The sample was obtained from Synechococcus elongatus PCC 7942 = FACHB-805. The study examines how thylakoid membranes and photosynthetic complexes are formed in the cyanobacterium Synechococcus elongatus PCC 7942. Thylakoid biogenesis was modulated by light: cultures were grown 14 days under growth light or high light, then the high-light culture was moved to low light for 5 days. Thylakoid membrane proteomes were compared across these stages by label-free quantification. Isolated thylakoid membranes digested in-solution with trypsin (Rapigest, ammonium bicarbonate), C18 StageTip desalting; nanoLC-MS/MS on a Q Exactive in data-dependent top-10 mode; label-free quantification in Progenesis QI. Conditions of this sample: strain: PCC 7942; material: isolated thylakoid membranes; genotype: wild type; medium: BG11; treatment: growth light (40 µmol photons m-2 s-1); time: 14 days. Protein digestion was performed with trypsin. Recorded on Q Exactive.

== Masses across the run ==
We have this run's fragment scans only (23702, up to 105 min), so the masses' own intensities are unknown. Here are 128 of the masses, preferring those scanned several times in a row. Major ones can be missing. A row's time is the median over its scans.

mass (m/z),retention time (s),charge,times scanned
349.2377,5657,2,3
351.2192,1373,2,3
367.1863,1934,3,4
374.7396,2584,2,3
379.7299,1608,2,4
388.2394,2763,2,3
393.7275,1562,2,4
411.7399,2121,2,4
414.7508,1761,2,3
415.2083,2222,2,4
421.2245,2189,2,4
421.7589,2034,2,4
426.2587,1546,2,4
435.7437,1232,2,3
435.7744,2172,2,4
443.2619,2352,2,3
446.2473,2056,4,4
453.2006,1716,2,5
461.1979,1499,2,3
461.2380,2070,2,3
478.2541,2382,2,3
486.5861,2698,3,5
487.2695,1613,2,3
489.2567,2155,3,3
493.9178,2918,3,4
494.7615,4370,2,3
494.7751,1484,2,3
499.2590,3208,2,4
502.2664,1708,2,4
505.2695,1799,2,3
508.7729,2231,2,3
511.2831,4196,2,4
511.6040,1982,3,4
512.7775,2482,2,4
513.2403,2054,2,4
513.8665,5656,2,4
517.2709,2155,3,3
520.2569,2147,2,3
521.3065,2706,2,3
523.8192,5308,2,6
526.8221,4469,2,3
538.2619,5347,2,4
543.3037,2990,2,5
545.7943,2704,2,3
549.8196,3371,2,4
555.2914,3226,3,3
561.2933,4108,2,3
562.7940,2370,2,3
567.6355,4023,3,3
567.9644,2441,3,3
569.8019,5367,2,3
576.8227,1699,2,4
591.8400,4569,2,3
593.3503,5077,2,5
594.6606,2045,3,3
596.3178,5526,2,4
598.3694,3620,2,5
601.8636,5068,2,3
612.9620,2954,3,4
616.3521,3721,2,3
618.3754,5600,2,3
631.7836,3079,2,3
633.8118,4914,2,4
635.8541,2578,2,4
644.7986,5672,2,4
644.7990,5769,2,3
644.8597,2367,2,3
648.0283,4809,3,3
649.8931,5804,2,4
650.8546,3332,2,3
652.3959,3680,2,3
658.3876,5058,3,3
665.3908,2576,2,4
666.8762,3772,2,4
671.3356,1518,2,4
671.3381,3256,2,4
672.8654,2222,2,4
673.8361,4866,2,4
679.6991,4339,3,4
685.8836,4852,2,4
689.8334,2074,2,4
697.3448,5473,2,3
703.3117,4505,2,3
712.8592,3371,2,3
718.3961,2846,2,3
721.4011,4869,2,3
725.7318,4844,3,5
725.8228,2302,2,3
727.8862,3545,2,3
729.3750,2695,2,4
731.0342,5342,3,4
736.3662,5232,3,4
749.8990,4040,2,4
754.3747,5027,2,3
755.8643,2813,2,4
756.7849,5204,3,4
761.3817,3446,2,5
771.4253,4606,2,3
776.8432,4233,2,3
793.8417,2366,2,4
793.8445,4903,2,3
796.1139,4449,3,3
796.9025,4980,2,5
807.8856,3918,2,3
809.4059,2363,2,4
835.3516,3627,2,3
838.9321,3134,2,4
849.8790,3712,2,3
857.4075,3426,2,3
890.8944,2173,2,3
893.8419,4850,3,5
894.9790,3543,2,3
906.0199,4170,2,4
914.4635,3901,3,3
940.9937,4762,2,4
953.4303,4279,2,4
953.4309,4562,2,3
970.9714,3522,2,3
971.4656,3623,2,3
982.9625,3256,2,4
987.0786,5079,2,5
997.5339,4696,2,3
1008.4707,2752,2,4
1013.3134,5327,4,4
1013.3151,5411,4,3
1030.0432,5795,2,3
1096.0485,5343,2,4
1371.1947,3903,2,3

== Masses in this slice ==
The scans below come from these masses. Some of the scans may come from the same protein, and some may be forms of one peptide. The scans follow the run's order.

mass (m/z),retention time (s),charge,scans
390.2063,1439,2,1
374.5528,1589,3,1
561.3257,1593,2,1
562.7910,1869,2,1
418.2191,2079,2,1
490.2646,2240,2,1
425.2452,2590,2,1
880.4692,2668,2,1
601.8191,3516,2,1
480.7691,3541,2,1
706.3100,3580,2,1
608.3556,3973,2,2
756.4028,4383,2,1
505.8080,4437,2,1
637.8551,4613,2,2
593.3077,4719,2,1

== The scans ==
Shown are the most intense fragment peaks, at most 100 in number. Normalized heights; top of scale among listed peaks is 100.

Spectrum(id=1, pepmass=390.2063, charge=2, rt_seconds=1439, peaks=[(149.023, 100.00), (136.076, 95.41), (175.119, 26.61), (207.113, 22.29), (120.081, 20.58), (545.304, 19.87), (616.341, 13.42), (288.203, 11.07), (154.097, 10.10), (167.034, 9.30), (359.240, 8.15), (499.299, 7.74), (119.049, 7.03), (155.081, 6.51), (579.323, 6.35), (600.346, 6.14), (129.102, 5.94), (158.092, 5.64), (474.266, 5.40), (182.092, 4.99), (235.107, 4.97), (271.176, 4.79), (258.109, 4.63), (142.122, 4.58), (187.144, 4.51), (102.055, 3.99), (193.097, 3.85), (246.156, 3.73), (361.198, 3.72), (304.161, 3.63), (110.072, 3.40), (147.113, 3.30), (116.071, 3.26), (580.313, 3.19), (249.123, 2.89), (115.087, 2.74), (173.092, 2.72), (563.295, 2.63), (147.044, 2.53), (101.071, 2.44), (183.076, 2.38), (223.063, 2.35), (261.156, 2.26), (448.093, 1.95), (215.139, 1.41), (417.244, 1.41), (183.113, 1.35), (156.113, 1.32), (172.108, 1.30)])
Peptide call: YAAGEIR
Confidence: 0.99
Alternative assignments: nothing close
From: CO2 hydration protein (chpX, Q8VPV3)
Peak annotations: 175.119 -> y1+, 288.203 -> y2+, 417.244 -> y3+, 474.266 -> y4+, 545.304 -> y5+, 616.341 -> y6+, 235.107 -> b2+, 158.092 -> y1-NH3+, 271.176 -> y2-NH3+, 207.113 -> a2+, 258.109 -> internal AGE, 102.055 -> E immonium, 136.076 -> Y immonium

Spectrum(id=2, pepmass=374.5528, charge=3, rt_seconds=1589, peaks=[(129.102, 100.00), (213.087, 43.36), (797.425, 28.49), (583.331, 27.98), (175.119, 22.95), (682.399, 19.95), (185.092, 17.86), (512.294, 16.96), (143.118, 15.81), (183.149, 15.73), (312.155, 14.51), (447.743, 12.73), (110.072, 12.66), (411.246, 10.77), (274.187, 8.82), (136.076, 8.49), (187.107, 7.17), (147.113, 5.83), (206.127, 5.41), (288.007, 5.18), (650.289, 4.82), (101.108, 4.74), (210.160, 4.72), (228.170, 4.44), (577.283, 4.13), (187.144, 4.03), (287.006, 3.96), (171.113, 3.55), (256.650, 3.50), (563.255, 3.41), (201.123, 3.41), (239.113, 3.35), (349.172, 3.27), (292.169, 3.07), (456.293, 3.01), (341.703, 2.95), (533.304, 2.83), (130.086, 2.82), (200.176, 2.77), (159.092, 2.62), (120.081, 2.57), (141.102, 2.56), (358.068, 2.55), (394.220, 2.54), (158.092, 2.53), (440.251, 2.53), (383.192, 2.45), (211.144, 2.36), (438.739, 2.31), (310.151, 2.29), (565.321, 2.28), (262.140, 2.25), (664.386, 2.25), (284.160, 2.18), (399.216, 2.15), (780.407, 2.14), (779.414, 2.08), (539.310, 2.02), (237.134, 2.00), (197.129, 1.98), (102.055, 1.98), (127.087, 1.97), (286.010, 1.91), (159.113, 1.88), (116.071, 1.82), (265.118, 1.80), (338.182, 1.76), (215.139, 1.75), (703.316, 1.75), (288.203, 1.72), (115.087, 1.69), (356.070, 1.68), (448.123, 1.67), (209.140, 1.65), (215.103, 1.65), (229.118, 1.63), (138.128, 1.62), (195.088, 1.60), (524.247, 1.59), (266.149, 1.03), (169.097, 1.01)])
Peptide call: KVPDVATHVR
Confidence: 0.99
Alternative assignments: nothing close
From: CO2 hydration protein (chpX, Q8VPV3)
Peak annotations: 175.119 -> y1+, 274.187 -> y2+, 411.246 -> y3+, 206.127 -> y3++, 512.294 -> y4+, 256.650 -> y4++, 583.331 -> y5+, 292.169 -> y5++, 682.399 -> y6+, 341.703 -> y6++, 797.425 -> y7+, 399.216 -> y7++, 447.743 -> y8++, 228.170 -> b2+, 440.251 -> b4+, 158.092 -> y1-NH3+, 394.220 -> y3-NH3+, 565.321 -> y5-H2O+, 664.386 -> y6-H2O+, 779.414 -> y7-H2O+, 438.739 -> y8-H2O++, 210.160 -> b2-H2O+, 211.144 -> b2-NH3+, 101.108 -> a1+, 200.176 -> a2+, 310.151 -> internal ATH, 312.155 -> internal VPD, 338.182 -> internal THV, 383.192 -> internal PDVA, 110.072 -> H immonium

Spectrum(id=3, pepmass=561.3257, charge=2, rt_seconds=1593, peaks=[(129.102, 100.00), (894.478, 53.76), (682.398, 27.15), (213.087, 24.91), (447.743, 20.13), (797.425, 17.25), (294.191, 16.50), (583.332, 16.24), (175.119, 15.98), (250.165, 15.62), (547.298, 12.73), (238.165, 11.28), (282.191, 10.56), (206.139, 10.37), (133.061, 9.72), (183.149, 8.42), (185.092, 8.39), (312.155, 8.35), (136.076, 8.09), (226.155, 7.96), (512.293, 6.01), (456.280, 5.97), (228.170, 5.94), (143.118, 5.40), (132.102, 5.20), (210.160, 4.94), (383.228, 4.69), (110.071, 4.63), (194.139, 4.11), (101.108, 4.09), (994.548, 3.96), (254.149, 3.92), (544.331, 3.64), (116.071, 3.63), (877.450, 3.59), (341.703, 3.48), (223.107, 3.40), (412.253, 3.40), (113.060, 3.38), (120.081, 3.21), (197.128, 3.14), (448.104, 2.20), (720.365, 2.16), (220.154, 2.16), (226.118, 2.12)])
The same neutral mass as scan 2, at another charge and at about the same time. Recurring here: scan 2's b2+, y1+, y4+, y5+, y6+, y6++, y7+ and y8++.
Peptide call: KVPDVATHVR
Confidence: 0.99
Alternative assignments: nothing close
From: CO2 hydration protein (chpX, Q8VPV3)
Peak annotations: 175.119 -> y1+, 512.293 -> y4+, 583.332 -> y5+, 682.398 -> y6+, 341.703 -> y6++, 797.425 -> y7+, 894.478 -> y8+, 447.743 -> y8++, 228.170 -> b2+, 877.450 -> y8-NH3+, 210.160 -> b2-H2O+, 101.108 -> a1+, 312.155 -> internal VPD, 110.071 -> H immonium

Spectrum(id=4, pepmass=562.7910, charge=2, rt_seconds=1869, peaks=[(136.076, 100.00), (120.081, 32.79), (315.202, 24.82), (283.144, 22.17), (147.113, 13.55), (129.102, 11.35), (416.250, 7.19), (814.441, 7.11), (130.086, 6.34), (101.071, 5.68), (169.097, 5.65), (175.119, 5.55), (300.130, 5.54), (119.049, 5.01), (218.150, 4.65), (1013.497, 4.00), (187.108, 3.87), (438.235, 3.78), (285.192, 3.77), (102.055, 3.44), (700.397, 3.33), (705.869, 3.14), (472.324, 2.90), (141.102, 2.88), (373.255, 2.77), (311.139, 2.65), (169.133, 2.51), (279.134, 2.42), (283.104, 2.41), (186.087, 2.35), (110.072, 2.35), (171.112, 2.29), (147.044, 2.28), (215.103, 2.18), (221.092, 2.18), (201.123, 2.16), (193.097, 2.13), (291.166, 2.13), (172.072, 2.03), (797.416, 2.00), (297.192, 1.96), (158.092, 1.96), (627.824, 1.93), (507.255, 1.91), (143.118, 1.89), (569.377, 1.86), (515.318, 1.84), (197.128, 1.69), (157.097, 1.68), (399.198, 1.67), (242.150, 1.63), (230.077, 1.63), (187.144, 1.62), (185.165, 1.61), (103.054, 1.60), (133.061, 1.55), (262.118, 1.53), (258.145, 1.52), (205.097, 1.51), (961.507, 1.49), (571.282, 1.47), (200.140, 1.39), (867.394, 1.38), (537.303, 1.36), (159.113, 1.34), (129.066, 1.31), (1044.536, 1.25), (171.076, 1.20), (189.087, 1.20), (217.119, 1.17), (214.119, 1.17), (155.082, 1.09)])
Peptide call: YFNGQVTPAK
Confidence: 0.99
Alternative assignments: nothing close
From: CO2 hydration protein (chpX, Q8VPV3)
Peak annotations: 147.113 -> y1+, 218.150 -> y2+, 315.202 -> y3+, 416.250 -> y4+, 515.318 -> y5+, 700.397 -> y7+, 814.441 -> y8+, 961.507 -> y9+, 311.139 -> b2+, 129.102 -> y1-H2O+, 130.086 -> y1-NH3+, 200.140 -> y2-H2O+, 201.123 -> y2-NH3+, 297.192 -> y3-H2O+, 797.416 -> y8-NH3+, 283.144 -> a2+, 141.102 -> internal PA-CO, 158.092 -> internal GQ-CO, 169.097 -> internal PA, 172.072 -> internal NG, 186.087 -> internal GQ, 262.118 -> internal FN, 300.130 -> internal NGQ, 399.198 -> internal NGQV, 101.071 -> Q immonium, 120.081 -> F immonium, 136.076 -> Y immonium

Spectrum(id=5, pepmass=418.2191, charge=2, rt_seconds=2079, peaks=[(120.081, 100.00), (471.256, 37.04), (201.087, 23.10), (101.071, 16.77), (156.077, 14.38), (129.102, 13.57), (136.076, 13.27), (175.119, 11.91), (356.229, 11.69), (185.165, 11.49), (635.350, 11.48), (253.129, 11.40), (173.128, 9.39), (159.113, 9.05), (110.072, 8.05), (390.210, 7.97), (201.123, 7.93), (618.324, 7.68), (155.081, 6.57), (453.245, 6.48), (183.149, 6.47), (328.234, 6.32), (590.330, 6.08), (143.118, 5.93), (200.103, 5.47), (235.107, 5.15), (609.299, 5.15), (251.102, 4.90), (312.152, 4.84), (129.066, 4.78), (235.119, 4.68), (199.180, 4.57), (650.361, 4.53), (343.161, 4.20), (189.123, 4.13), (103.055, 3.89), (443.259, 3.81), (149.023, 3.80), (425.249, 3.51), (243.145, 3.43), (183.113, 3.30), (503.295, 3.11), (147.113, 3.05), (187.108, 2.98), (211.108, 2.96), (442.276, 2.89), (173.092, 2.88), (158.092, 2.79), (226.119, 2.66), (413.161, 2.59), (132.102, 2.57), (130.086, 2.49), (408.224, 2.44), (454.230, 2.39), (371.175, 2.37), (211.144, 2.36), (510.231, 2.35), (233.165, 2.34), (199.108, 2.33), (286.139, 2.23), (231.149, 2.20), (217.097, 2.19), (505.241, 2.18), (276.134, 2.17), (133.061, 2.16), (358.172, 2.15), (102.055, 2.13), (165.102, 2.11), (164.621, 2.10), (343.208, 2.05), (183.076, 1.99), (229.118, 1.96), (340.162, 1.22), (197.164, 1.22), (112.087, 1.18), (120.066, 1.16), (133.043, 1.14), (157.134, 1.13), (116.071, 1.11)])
Peptide call: no peptide assigned

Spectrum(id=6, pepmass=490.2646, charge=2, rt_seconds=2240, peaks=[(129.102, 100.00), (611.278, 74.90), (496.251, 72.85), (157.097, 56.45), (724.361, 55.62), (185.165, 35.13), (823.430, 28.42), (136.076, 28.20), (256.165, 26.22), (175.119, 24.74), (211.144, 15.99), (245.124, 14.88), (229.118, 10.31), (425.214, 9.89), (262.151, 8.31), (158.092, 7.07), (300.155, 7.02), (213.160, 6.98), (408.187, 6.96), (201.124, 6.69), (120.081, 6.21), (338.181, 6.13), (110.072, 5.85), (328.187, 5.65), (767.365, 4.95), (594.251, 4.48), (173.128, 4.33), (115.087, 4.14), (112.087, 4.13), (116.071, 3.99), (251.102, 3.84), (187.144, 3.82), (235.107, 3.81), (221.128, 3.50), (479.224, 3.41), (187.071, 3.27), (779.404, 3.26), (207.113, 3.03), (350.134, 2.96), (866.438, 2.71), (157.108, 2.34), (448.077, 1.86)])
Peptide call: GVVLDAYSR
Confidence: 0.99
Alternative assignments: nothing close
From: CO2 hydration protein (chpX, Q8VPV3)
Peak annotations: 175.119 -> y1+, 262.151 -> y2+, 425.214 -> y3+, 496.251 -> y4+, 611.278 -> y5+, 724.361 -> y6+, 823.430 -> y7+, 157.097 -> b2+, 256.165 -> b3+, 157.108 -> y1-H2O+, 158.092 -> y1-NH3+, 245.124 -> y2-NH3+, 408.187 -> y3-NH3+, 479.224 -> y4-NH3+, 594.251 -> y5-NH3+, 129.102 -> a2+, 185.165 -> internal VL-CO, 187.071 -> internal DA, 201.124 -> internal LD-CO, 207.113 -> internal AY-CO, 213.160 -> internal VL, 229.118 -> internal LD, 235.107 -> internal AY, 251.102 -> internal YS, 300.155 -> internal LDA, 328.187 -> internal VLD, 350.134 -> internal DAY, 112.087 -> R-NH3 immonium, 136.076 -> Y immonium

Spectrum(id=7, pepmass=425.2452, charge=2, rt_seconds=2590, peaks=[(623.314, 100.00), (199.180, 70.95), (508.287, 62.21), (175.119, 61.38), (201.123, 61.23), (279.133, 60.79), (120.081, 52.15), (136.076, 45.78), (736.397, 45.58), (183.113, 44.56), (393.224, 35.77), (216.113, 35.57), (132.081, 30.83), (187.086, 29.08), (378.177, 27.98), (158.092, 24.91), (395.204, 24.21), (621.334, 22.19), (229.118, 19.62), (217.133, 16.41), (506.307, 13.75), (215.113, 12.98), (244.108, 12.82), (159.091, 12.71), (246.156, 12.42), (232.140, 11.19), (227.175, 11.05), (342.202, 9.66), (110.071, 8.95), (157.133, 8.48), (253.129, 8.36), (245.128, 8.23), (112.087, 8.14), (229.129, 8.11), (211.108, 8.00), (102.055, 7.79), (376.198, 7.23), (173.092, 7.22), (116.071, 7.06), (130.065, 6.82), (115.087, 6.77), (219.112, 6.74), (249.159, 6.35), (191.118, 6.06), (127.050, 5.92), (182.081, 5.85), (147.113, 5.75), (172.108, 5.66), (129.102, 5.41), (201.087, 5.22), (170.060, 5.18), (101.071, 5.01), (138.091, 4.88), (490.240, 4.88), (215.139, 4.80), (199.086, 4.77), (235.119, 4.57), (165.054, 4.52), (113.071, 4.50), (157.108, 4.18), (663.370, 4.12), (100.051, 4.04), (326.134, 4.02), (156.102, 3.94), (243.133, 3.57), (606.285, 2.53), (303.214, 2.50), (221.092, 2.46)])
Peptide call: unknown

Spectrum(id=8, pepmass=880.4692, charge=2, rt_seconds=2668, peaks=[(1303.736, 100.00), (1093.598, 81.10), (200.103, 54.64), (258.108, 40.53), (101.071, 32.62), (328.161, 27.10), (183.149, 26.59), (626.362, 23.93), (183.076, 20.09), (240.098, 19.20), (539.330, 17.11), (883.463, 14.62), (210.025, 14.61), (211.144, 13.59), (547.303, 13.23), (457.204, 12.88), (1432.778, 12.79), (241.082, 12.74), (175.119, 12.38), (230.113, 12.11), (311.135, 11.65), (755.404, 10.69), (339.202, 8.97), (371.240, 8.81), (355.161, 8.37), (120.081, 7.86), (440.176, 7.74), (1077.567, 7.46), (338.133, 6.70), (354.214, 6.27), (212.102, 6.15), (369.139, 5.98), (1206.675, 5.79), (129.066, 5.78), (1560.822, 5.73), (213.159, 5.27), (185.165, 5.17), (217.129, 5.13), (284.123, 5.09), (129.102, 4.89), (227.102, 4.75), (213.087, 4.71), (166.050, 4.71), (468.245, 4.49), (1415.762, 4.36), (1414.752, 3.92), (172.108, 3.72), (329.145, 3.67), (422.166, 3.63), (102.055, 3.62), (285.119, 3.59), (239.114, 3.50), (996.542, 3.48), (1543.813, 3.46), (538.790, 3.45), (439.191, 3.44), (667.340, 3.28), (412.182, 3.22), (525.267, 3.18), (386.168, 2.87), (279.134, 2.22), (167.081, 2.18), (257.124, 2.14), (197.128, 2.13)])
Peptide call: no confident match

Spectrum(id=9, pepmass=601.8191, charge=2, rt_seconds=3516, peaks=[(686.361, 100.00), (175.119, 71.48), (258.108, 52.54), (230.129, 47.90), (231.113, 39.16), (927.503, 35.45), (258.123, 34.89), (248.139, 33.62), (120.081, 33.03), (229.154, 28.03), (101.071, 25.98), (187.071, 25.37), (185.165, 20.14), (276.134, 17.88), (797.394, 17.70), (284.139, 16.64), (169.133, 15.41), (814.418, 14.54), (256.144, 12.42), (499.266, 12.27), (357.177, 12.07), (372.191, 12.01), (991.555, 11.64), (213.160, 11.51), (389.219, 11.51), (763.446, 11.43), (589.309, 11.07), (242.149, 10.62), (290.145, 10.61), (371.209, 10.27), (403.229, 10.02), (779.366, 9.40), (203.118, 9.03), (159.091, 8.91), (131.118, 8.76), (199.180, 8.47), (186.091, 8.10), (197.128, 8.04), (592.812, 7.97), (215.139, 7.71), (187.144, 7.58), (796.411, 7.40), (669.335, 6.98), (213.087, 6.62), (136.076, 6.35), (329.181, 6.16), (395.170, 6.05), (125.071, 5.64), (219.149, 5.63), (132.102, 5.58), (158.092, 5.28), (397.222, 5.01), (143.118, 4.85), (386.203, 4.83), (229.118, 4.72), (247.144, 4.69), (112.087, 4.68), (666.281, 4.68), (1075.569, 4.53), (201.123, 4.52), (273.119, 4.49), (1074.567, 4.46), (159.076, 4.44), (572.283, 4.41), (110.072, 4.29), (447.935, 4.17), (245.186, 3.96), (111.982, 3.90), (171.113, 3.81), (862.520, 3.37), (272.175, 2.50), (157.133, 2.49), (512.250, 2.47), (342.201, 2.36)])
Peptide call: QFLQPWLDR
Confidence: 0.99
Alternative assignments: nothing close
From: CO2 hydration protein (chpX, Q8VPV3)
Peak annotations: 175.119 -> y1+, 290.145 -> y2+, 403.229 -> y3+, 589.309 -> y4+, 686.361 -> y5+, 814.418 -> y6+, 927.503 -> y7+, 1074.567 -> y8+, 276.134 -> b2+, 389.219 -> b3+, 158.092 -> y1-NH3+, 273.119 -> y2-NH3+, 386.203 -> y3-NH3+, 572.283 -> y4-NH3+, 669.335 -> y5-NH3+, 796.411 -> y6-H2O+, 797.394 -> y6-NH3+, 258.123 -> b2-H2O+, 371.209 -> b3-H2O+, 372.191 -> b3-NH3+, 499.266 -> b4-H2O+, 101.071 -> a1+, 248.139 -> a2+, 592.812 -> p-H2O++, 201.123 -> internal LD-CO, 229.118 -> internal LD, 242.149 -> internal LQ, 256.144 -> internal PW-CO, 284.139 -> internal PW, 397.222 -> internal PWL, 512.250 -> internal PWLD, 112.087 -> R-NH3 immonium, 120.081 -> F immonium, 159.091 -> W immonium, 1075.569 -> y8+ isotope

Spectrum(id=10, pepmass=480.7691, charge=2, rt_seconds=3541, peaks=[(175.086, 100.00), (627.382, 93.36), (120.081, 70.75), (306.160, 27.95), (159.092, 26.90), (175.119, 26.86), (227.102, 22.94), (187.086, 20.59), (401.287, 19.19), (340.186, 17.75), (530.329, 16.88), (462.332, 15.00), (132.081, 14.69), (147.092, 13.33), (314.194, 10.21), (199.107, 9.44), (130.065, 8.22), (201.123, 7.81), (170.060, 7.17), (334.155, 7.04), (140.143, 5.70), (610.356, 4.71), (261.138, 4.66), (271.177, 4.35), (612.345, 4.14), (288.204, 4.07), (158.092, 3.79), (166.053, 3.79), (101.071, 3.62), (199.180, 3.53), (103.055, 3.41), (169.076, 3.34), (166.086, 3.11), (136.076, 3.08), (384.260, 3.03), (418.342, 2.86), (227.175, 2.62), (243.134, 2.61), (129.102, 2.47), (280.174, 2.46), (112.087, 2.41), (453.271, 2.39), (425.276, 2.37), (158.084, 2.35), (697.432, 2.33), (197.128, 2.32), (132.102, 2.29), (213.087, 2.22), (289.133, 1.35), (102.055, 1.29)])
Peptide call: FWPELIR
Confidence: 0.99
Alternative assignments: nothing close
From: CO2 hydration protein (chpX, Q8VPV3)
Peak annotations: 175.119 -> y1+, 288.204 -> y2+, 401.287 -> y3+, 530.329 -> y4+, 627.382 -> y5+, 314.194 -> y5++, 334.155 -> b2+, 158.092 -> y1-NH3+, 271.177 -> y2-NH3+, 384.260 -> y3-NH3+, 610.356 -> y5-NH3+, 306.160 -> a2+, 199.107 -> internal PE-CO, 199.180 -> internal LI-CO, 227.102 -> internal PE, 227.175 -> internal LI, 243.134 -> internal EL, 340.186 -> internal PEL, 453.271 -> internal PELI, 102.055 -> E immonium, 112.087 -> R-NH3 immonium, 120.081 -> F immonium, 159.092 -> W immonium

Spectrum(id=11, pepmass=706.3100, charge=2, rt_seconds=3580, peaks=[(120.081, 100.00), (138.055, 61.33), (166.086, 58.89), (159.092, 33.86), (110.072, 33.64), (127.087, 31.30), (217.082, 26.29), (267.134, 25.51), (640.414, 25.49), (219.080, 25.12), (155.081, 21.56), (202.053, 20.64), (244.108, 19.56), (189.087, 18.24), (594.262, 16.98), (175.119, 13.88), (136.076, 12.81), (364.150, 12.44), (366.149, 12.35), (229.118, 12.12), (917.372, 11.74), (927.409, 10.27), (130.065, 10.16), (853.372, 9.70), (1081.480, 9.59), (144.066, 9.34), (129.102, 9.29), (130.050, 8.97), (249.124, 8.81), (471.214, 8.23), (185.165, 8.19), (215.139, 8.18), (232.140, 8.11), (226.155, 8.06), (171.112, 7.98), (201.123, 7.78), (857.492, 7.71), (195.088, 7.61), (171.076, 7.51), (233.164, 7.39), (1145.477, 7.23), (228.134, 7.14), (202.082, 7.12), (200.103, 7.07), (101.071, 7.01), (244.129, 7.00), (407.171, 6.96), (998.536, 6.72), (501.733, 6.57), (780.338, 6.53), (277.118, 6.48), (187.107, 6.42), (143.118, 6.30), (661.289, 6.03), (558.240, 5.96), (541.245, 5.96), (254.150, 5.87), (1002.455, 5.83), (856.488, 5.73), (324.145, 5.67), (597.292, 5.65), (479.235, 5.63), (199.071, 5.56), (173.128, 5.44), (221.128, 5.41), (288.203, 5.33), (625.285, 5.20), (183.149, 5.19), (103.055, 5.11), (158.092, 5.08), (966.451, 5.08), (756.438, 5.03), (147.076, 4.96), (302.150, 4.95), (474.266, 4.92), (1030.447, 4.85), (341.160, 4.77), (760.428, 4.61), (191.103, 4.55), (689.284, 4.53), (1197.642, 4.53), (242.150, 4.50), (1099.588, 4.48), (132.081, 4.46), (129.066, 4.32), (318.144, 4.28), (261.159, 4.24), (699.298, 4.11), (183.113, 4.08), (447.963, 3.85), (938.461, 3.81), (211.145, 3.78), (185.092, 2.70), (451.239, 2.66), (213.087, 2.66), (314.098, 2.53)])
Peptide call: AM[Oxidation]FWHGGGGLDTF
Confidence: 0.99
Alternative assignments: nothing close
From: CO2 hydration protein (chpX, Q8VPV3)
Peak annotations: 166.086 -> y1+, 267.134 -> y2+, 219.080 -> b2+, 366.149 -> b3+, 689.284 -> b5+, 917.372 -> b9+, 1030.447 -> b10+, 1145.477 -> b11+, 249.124 -> y2-H2O+, 364.150 -> y3-H2O+, 155.081 -> b2-CH4SO+, 302.150 -> b3-CH4SO+, 625.285 -> b5-CH4SO+, 853.372 -> b9-CH4SO+, 966.451 -> b10-CH4SO+, 1081.480 -> b11-CH4SO+, 661.289 -> a5+, 1002.455 -> a10+, 228.134 -> internal GGL, 471.214 -> internal FWH, 110.072 -> H immonium, 120.081 -> F immonium, 159.092 -> W immonium

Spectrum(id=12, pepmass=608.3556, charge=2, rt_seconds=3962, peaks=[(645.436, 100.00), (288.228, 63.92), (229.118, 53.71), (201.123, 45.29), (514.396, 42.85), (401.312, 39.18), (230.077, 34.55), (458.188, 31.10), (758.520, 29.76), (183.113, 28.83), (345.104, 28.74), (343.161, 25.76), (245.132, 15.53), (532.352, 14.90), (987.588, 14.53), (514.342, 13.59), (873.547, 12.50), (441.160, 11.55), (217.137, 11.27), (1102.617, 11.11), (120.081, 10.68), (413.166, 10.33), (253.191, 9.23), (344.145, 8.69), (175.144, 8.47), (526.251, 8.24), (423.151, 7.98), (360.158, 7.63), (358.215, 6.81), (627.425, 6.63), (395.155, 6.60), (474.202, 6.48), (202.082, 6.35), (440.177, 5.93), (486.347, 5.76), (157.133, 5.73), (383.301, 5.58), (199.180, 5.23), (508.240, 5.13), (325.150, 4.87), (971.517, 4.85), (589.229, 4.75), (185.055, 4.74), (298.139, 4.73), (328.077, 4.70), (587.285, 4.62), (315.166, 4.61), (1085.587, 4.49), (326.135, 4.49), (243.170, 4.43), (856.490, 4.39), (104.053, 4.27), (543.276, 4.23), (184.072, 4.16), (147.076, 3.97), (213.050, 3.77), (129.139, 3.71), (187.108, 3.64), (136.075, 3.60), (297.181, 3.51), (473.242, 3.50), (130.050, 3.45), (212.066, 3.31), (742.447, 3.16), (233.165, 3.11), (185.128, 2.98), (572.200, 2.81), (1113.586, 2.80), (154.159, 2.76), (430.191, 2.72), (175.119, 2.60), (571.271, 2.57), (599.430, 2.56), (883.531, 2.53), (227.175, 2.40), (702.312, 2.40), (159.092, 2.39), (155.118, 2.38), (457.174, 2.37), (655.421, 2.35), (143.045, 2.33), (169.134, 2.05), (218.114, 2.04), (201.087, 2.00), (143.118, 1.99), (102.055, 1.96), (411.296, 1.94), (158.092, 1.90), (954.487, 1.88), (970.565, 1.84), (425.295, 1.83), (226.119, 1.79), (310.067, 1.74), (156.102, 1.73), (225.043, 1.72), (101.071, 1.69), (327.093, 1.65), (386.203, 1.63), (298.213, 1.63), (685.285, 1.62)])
Peptide call: no reliable match

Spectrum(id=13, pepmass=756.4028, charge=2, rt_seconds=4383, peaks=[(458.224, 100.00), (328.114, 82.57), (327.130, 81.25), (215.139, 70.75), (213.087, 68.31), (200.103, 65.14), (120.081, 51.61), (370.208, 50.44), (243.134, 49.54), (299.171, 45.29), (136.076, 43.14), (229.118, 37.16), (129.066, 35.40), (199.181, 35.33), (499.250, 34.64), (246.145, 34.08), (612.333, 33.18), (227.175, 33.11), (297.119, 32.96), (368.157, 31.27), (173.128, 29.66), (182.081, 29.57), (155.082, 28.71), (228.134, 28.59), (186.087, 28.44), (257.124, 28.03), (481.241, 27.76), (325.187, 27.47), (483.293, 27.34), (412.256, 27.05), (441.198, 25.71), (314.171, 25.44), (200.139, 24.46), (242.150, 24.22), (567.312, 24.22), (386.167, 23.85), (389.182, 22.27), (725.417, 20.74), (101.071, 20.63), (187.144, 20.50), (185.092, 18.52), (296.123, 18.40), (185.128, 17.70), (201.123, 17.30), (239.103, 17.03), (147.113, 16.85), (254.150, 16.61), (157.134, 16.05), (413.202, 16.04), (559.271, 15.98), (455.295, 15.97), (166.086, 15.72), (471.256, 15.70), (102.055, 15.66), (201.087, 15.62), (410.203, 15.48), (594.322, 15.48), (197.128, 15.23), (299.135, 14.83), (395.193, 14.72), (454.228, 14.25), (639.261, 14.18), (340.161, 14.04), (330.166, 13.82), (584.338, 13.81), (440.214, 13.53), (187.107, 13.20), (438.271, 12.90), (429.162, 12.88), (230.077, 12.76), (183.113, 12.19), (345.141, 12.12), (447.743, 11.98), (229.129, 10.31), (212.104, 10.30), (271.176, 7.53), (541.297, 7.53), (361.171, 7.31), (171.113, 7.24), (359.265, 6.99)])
Peptide call: LEAGGALLLDTPDNL
Confidence: 0.99
Alternative assignments: nothing close
From: CO2 hydration protein (chpX, Q8VPV3)
Peak annotations: 246.145 -> y2+, 361.171 -> y3+, 458.224 -> y4+, 559.271 -> y5+, 243.134 -> b2+, 314.171 -> b3+, 499.250 -> b6+, 612.333 -> b7+, 725.417 -> b8+, 228.134 -> y2-H2O+, 229.118 -> y2-NH3+, 440.214 -> y4-H2O+, 441.198 -> y4-NH3+, 410.203 -> b5-H2O+, 481.241 -> b6-H2O+, 594.322 -> b7-H2O+, 215.139 -> a2+, 471.256 -> a6+, 584.338 -> a7+, 186.087 -> internal AGG, 242.150 -> internal GAL, 257.124 -> internal AGGA, 299.171 -> internal GGAL, 327.130 -> internal PDN, 330.166 -> internal LDT, 429.162 -> internal DTPD, 102.055 -> E immonium

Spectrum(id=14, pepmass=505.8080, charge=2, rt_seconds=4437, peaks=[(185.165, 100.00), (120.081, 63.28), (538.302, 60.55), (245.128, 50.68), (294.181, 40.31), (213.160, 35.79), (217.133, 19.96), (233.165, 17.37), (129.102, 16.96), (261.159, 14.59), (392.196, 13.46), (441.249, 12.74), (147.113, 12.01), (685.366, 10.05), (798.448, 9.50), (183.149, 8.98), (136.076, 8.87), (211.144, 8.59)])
Peptide call: LVLFPFFK
Confidence: 0.99
Alternative assignments: nothing close
From: CO2 hydration protein (chpX, Q8VPV3)
Peak annotations: 147.113 -> y1+, 294.181 -> y2+, 441.249 -> y3+, 538.302 -> y4+, 685.366 -> y5+, 798.448 -> y6+, 213.160 -> b2+, 129.102 -> y1-H2O+, 185.165 -> a2+, 217.133 -> internal FP-CO, 233.165 -> internal LF-CO, 245.128 -> internal FP, 261.159 -> internal LF, 392.196 -> internal FPF, 120.081 -> F immonium

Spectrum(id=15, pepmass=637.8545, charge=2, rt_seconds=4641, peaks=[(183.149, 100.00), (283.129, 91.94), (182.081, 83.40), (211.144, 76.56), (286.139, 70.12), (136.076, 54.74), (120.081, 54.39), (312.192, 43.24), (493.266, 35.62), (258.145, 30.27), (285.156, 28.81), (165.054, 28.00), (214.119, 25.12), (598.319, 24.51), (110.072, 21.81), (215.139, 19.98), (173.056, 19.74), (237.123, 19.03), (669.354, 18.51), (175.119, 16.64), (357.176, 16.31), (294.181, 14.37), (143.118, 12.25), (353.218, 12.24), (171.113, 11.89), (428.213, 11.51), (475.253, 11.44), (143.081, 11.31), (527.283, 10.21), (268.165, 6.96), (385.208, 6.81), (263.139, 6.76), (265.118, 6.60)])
Peptide call: DGLVAAAAIPITY
Confidence: 0.99
Alternative assignments: nothing close
From: CO2 hydration protein (chpX, Q8VPV3)
Peak annotations: 182.081 -> y1+, 283.129 -> y2+, 493.266 -> y4+, 173.056 -> b2+, 286.139 -> b3+, 385.208 -> b4+, 527.283 -> b6+, 598.319 -> b7+, 669.354 -> b8+, 265.118 -> y2-H2O+, 475.253 -> y4-H2O+, 258.145 -> a3+, 143.081 -> internal AA, 143.118 -> internal GL-CO, 171.113 -> internal GL, 183.149 -> internal IP-CO, 211.144 -> internal IP, 214.119 -> internal AAA, 215.139 -> internal IT, 285.156 -> internal AAAA, 294.181 -> internal PIT-H2O, 312.192 -> internal PIT, 353.218 -> internal AAIP, 136.076 -> Y immonium

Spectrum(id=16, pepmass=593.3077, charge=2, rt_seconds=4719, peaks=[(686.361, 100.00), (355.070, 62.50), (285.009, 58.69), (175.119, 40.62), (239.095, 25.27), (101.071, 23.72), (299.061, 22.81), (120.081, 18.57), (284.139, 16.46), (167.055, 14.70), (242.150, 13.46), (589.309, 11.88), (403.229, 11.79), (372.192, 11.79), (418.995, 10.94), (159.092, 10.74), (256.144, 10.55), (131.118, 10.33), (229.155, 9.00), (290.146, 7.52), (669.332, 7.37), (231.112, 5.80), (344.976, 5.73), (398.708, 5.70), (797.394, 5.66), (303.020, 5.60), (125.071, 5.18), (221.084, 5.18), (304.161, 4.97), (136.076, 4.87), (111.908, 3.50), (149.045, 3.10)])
Compared with scan 9, this peptide measures about 17.02 Da lighter. Shared peaks include scan 9's y1+, y2+, y3+, y4+ and y5+. Moved by the same mass: scan 9's b3+ to 372.192.
Peptide call: [Gln->pyro-Glu]-QFLQPWLDR
Confidence: 0.99
Alternative assignments: nothing close
From: CO2 hydration protein (chpX, Q8VPV3)
Peak annotations: 175.119 -> y1+, 290.146 -> y2+, 403.229 -> y3+, 589.309 -> y4+, 686.361 -> y5+, 372.192 -> b3+, 669.332 -> y5-NH3+, 797.394 -> y6-NH3+, 398.708 -> y6-H2O++, 231.112 -> a2+, 242.150 -> internal LQ, 256.144 -> internal PW-CO, 284.139 -> internal PW, 101.071 -> Q immonium, 120.081 -> F immonium, 159.092 -> W immonium

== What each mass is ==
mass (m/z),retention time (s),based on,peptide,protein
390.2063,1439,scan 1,YAAGEIR,chpX
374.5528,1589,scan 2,KVPDVATHVR,chpX
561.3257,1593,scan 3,KVPDVATHVR,chpX
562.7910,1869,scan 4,YFNGQVTPAK,chpX
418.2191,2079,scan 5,no label,-
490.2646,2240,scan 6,GVVLDAYSR,chpX
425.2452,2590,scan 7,no label,-
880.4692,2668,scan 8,no label,-
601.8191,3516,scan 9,QFLQPWLDR,chpX
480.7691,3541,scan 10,FWPELIR,chpX
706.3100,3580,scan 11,AM[Oxidation]FWHGGGGLDTF,chpX
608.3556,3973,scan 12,no label,-
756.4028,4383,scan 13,LEAGGALLLDTPDNL,chpX
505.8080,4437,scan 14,LVLFPFFK,chpX
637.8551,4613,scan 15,DGLVAAAAIPITY,chpX
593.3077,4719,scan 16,[Gln->pyro-Glu]-QFLQPWLDR,chpX

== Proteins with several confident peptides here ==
- Scans 1, 2, 3, 4, 6, 9, 10, 11, 13, 14, 15 and 16: 10 peptides of CO2 hydration protein (chpX, Q8VPV3). These scans cover residues 21-35, 46-54, 65-82, 103-115, 149-155, 181-210 and 358-366 of its 379 residues.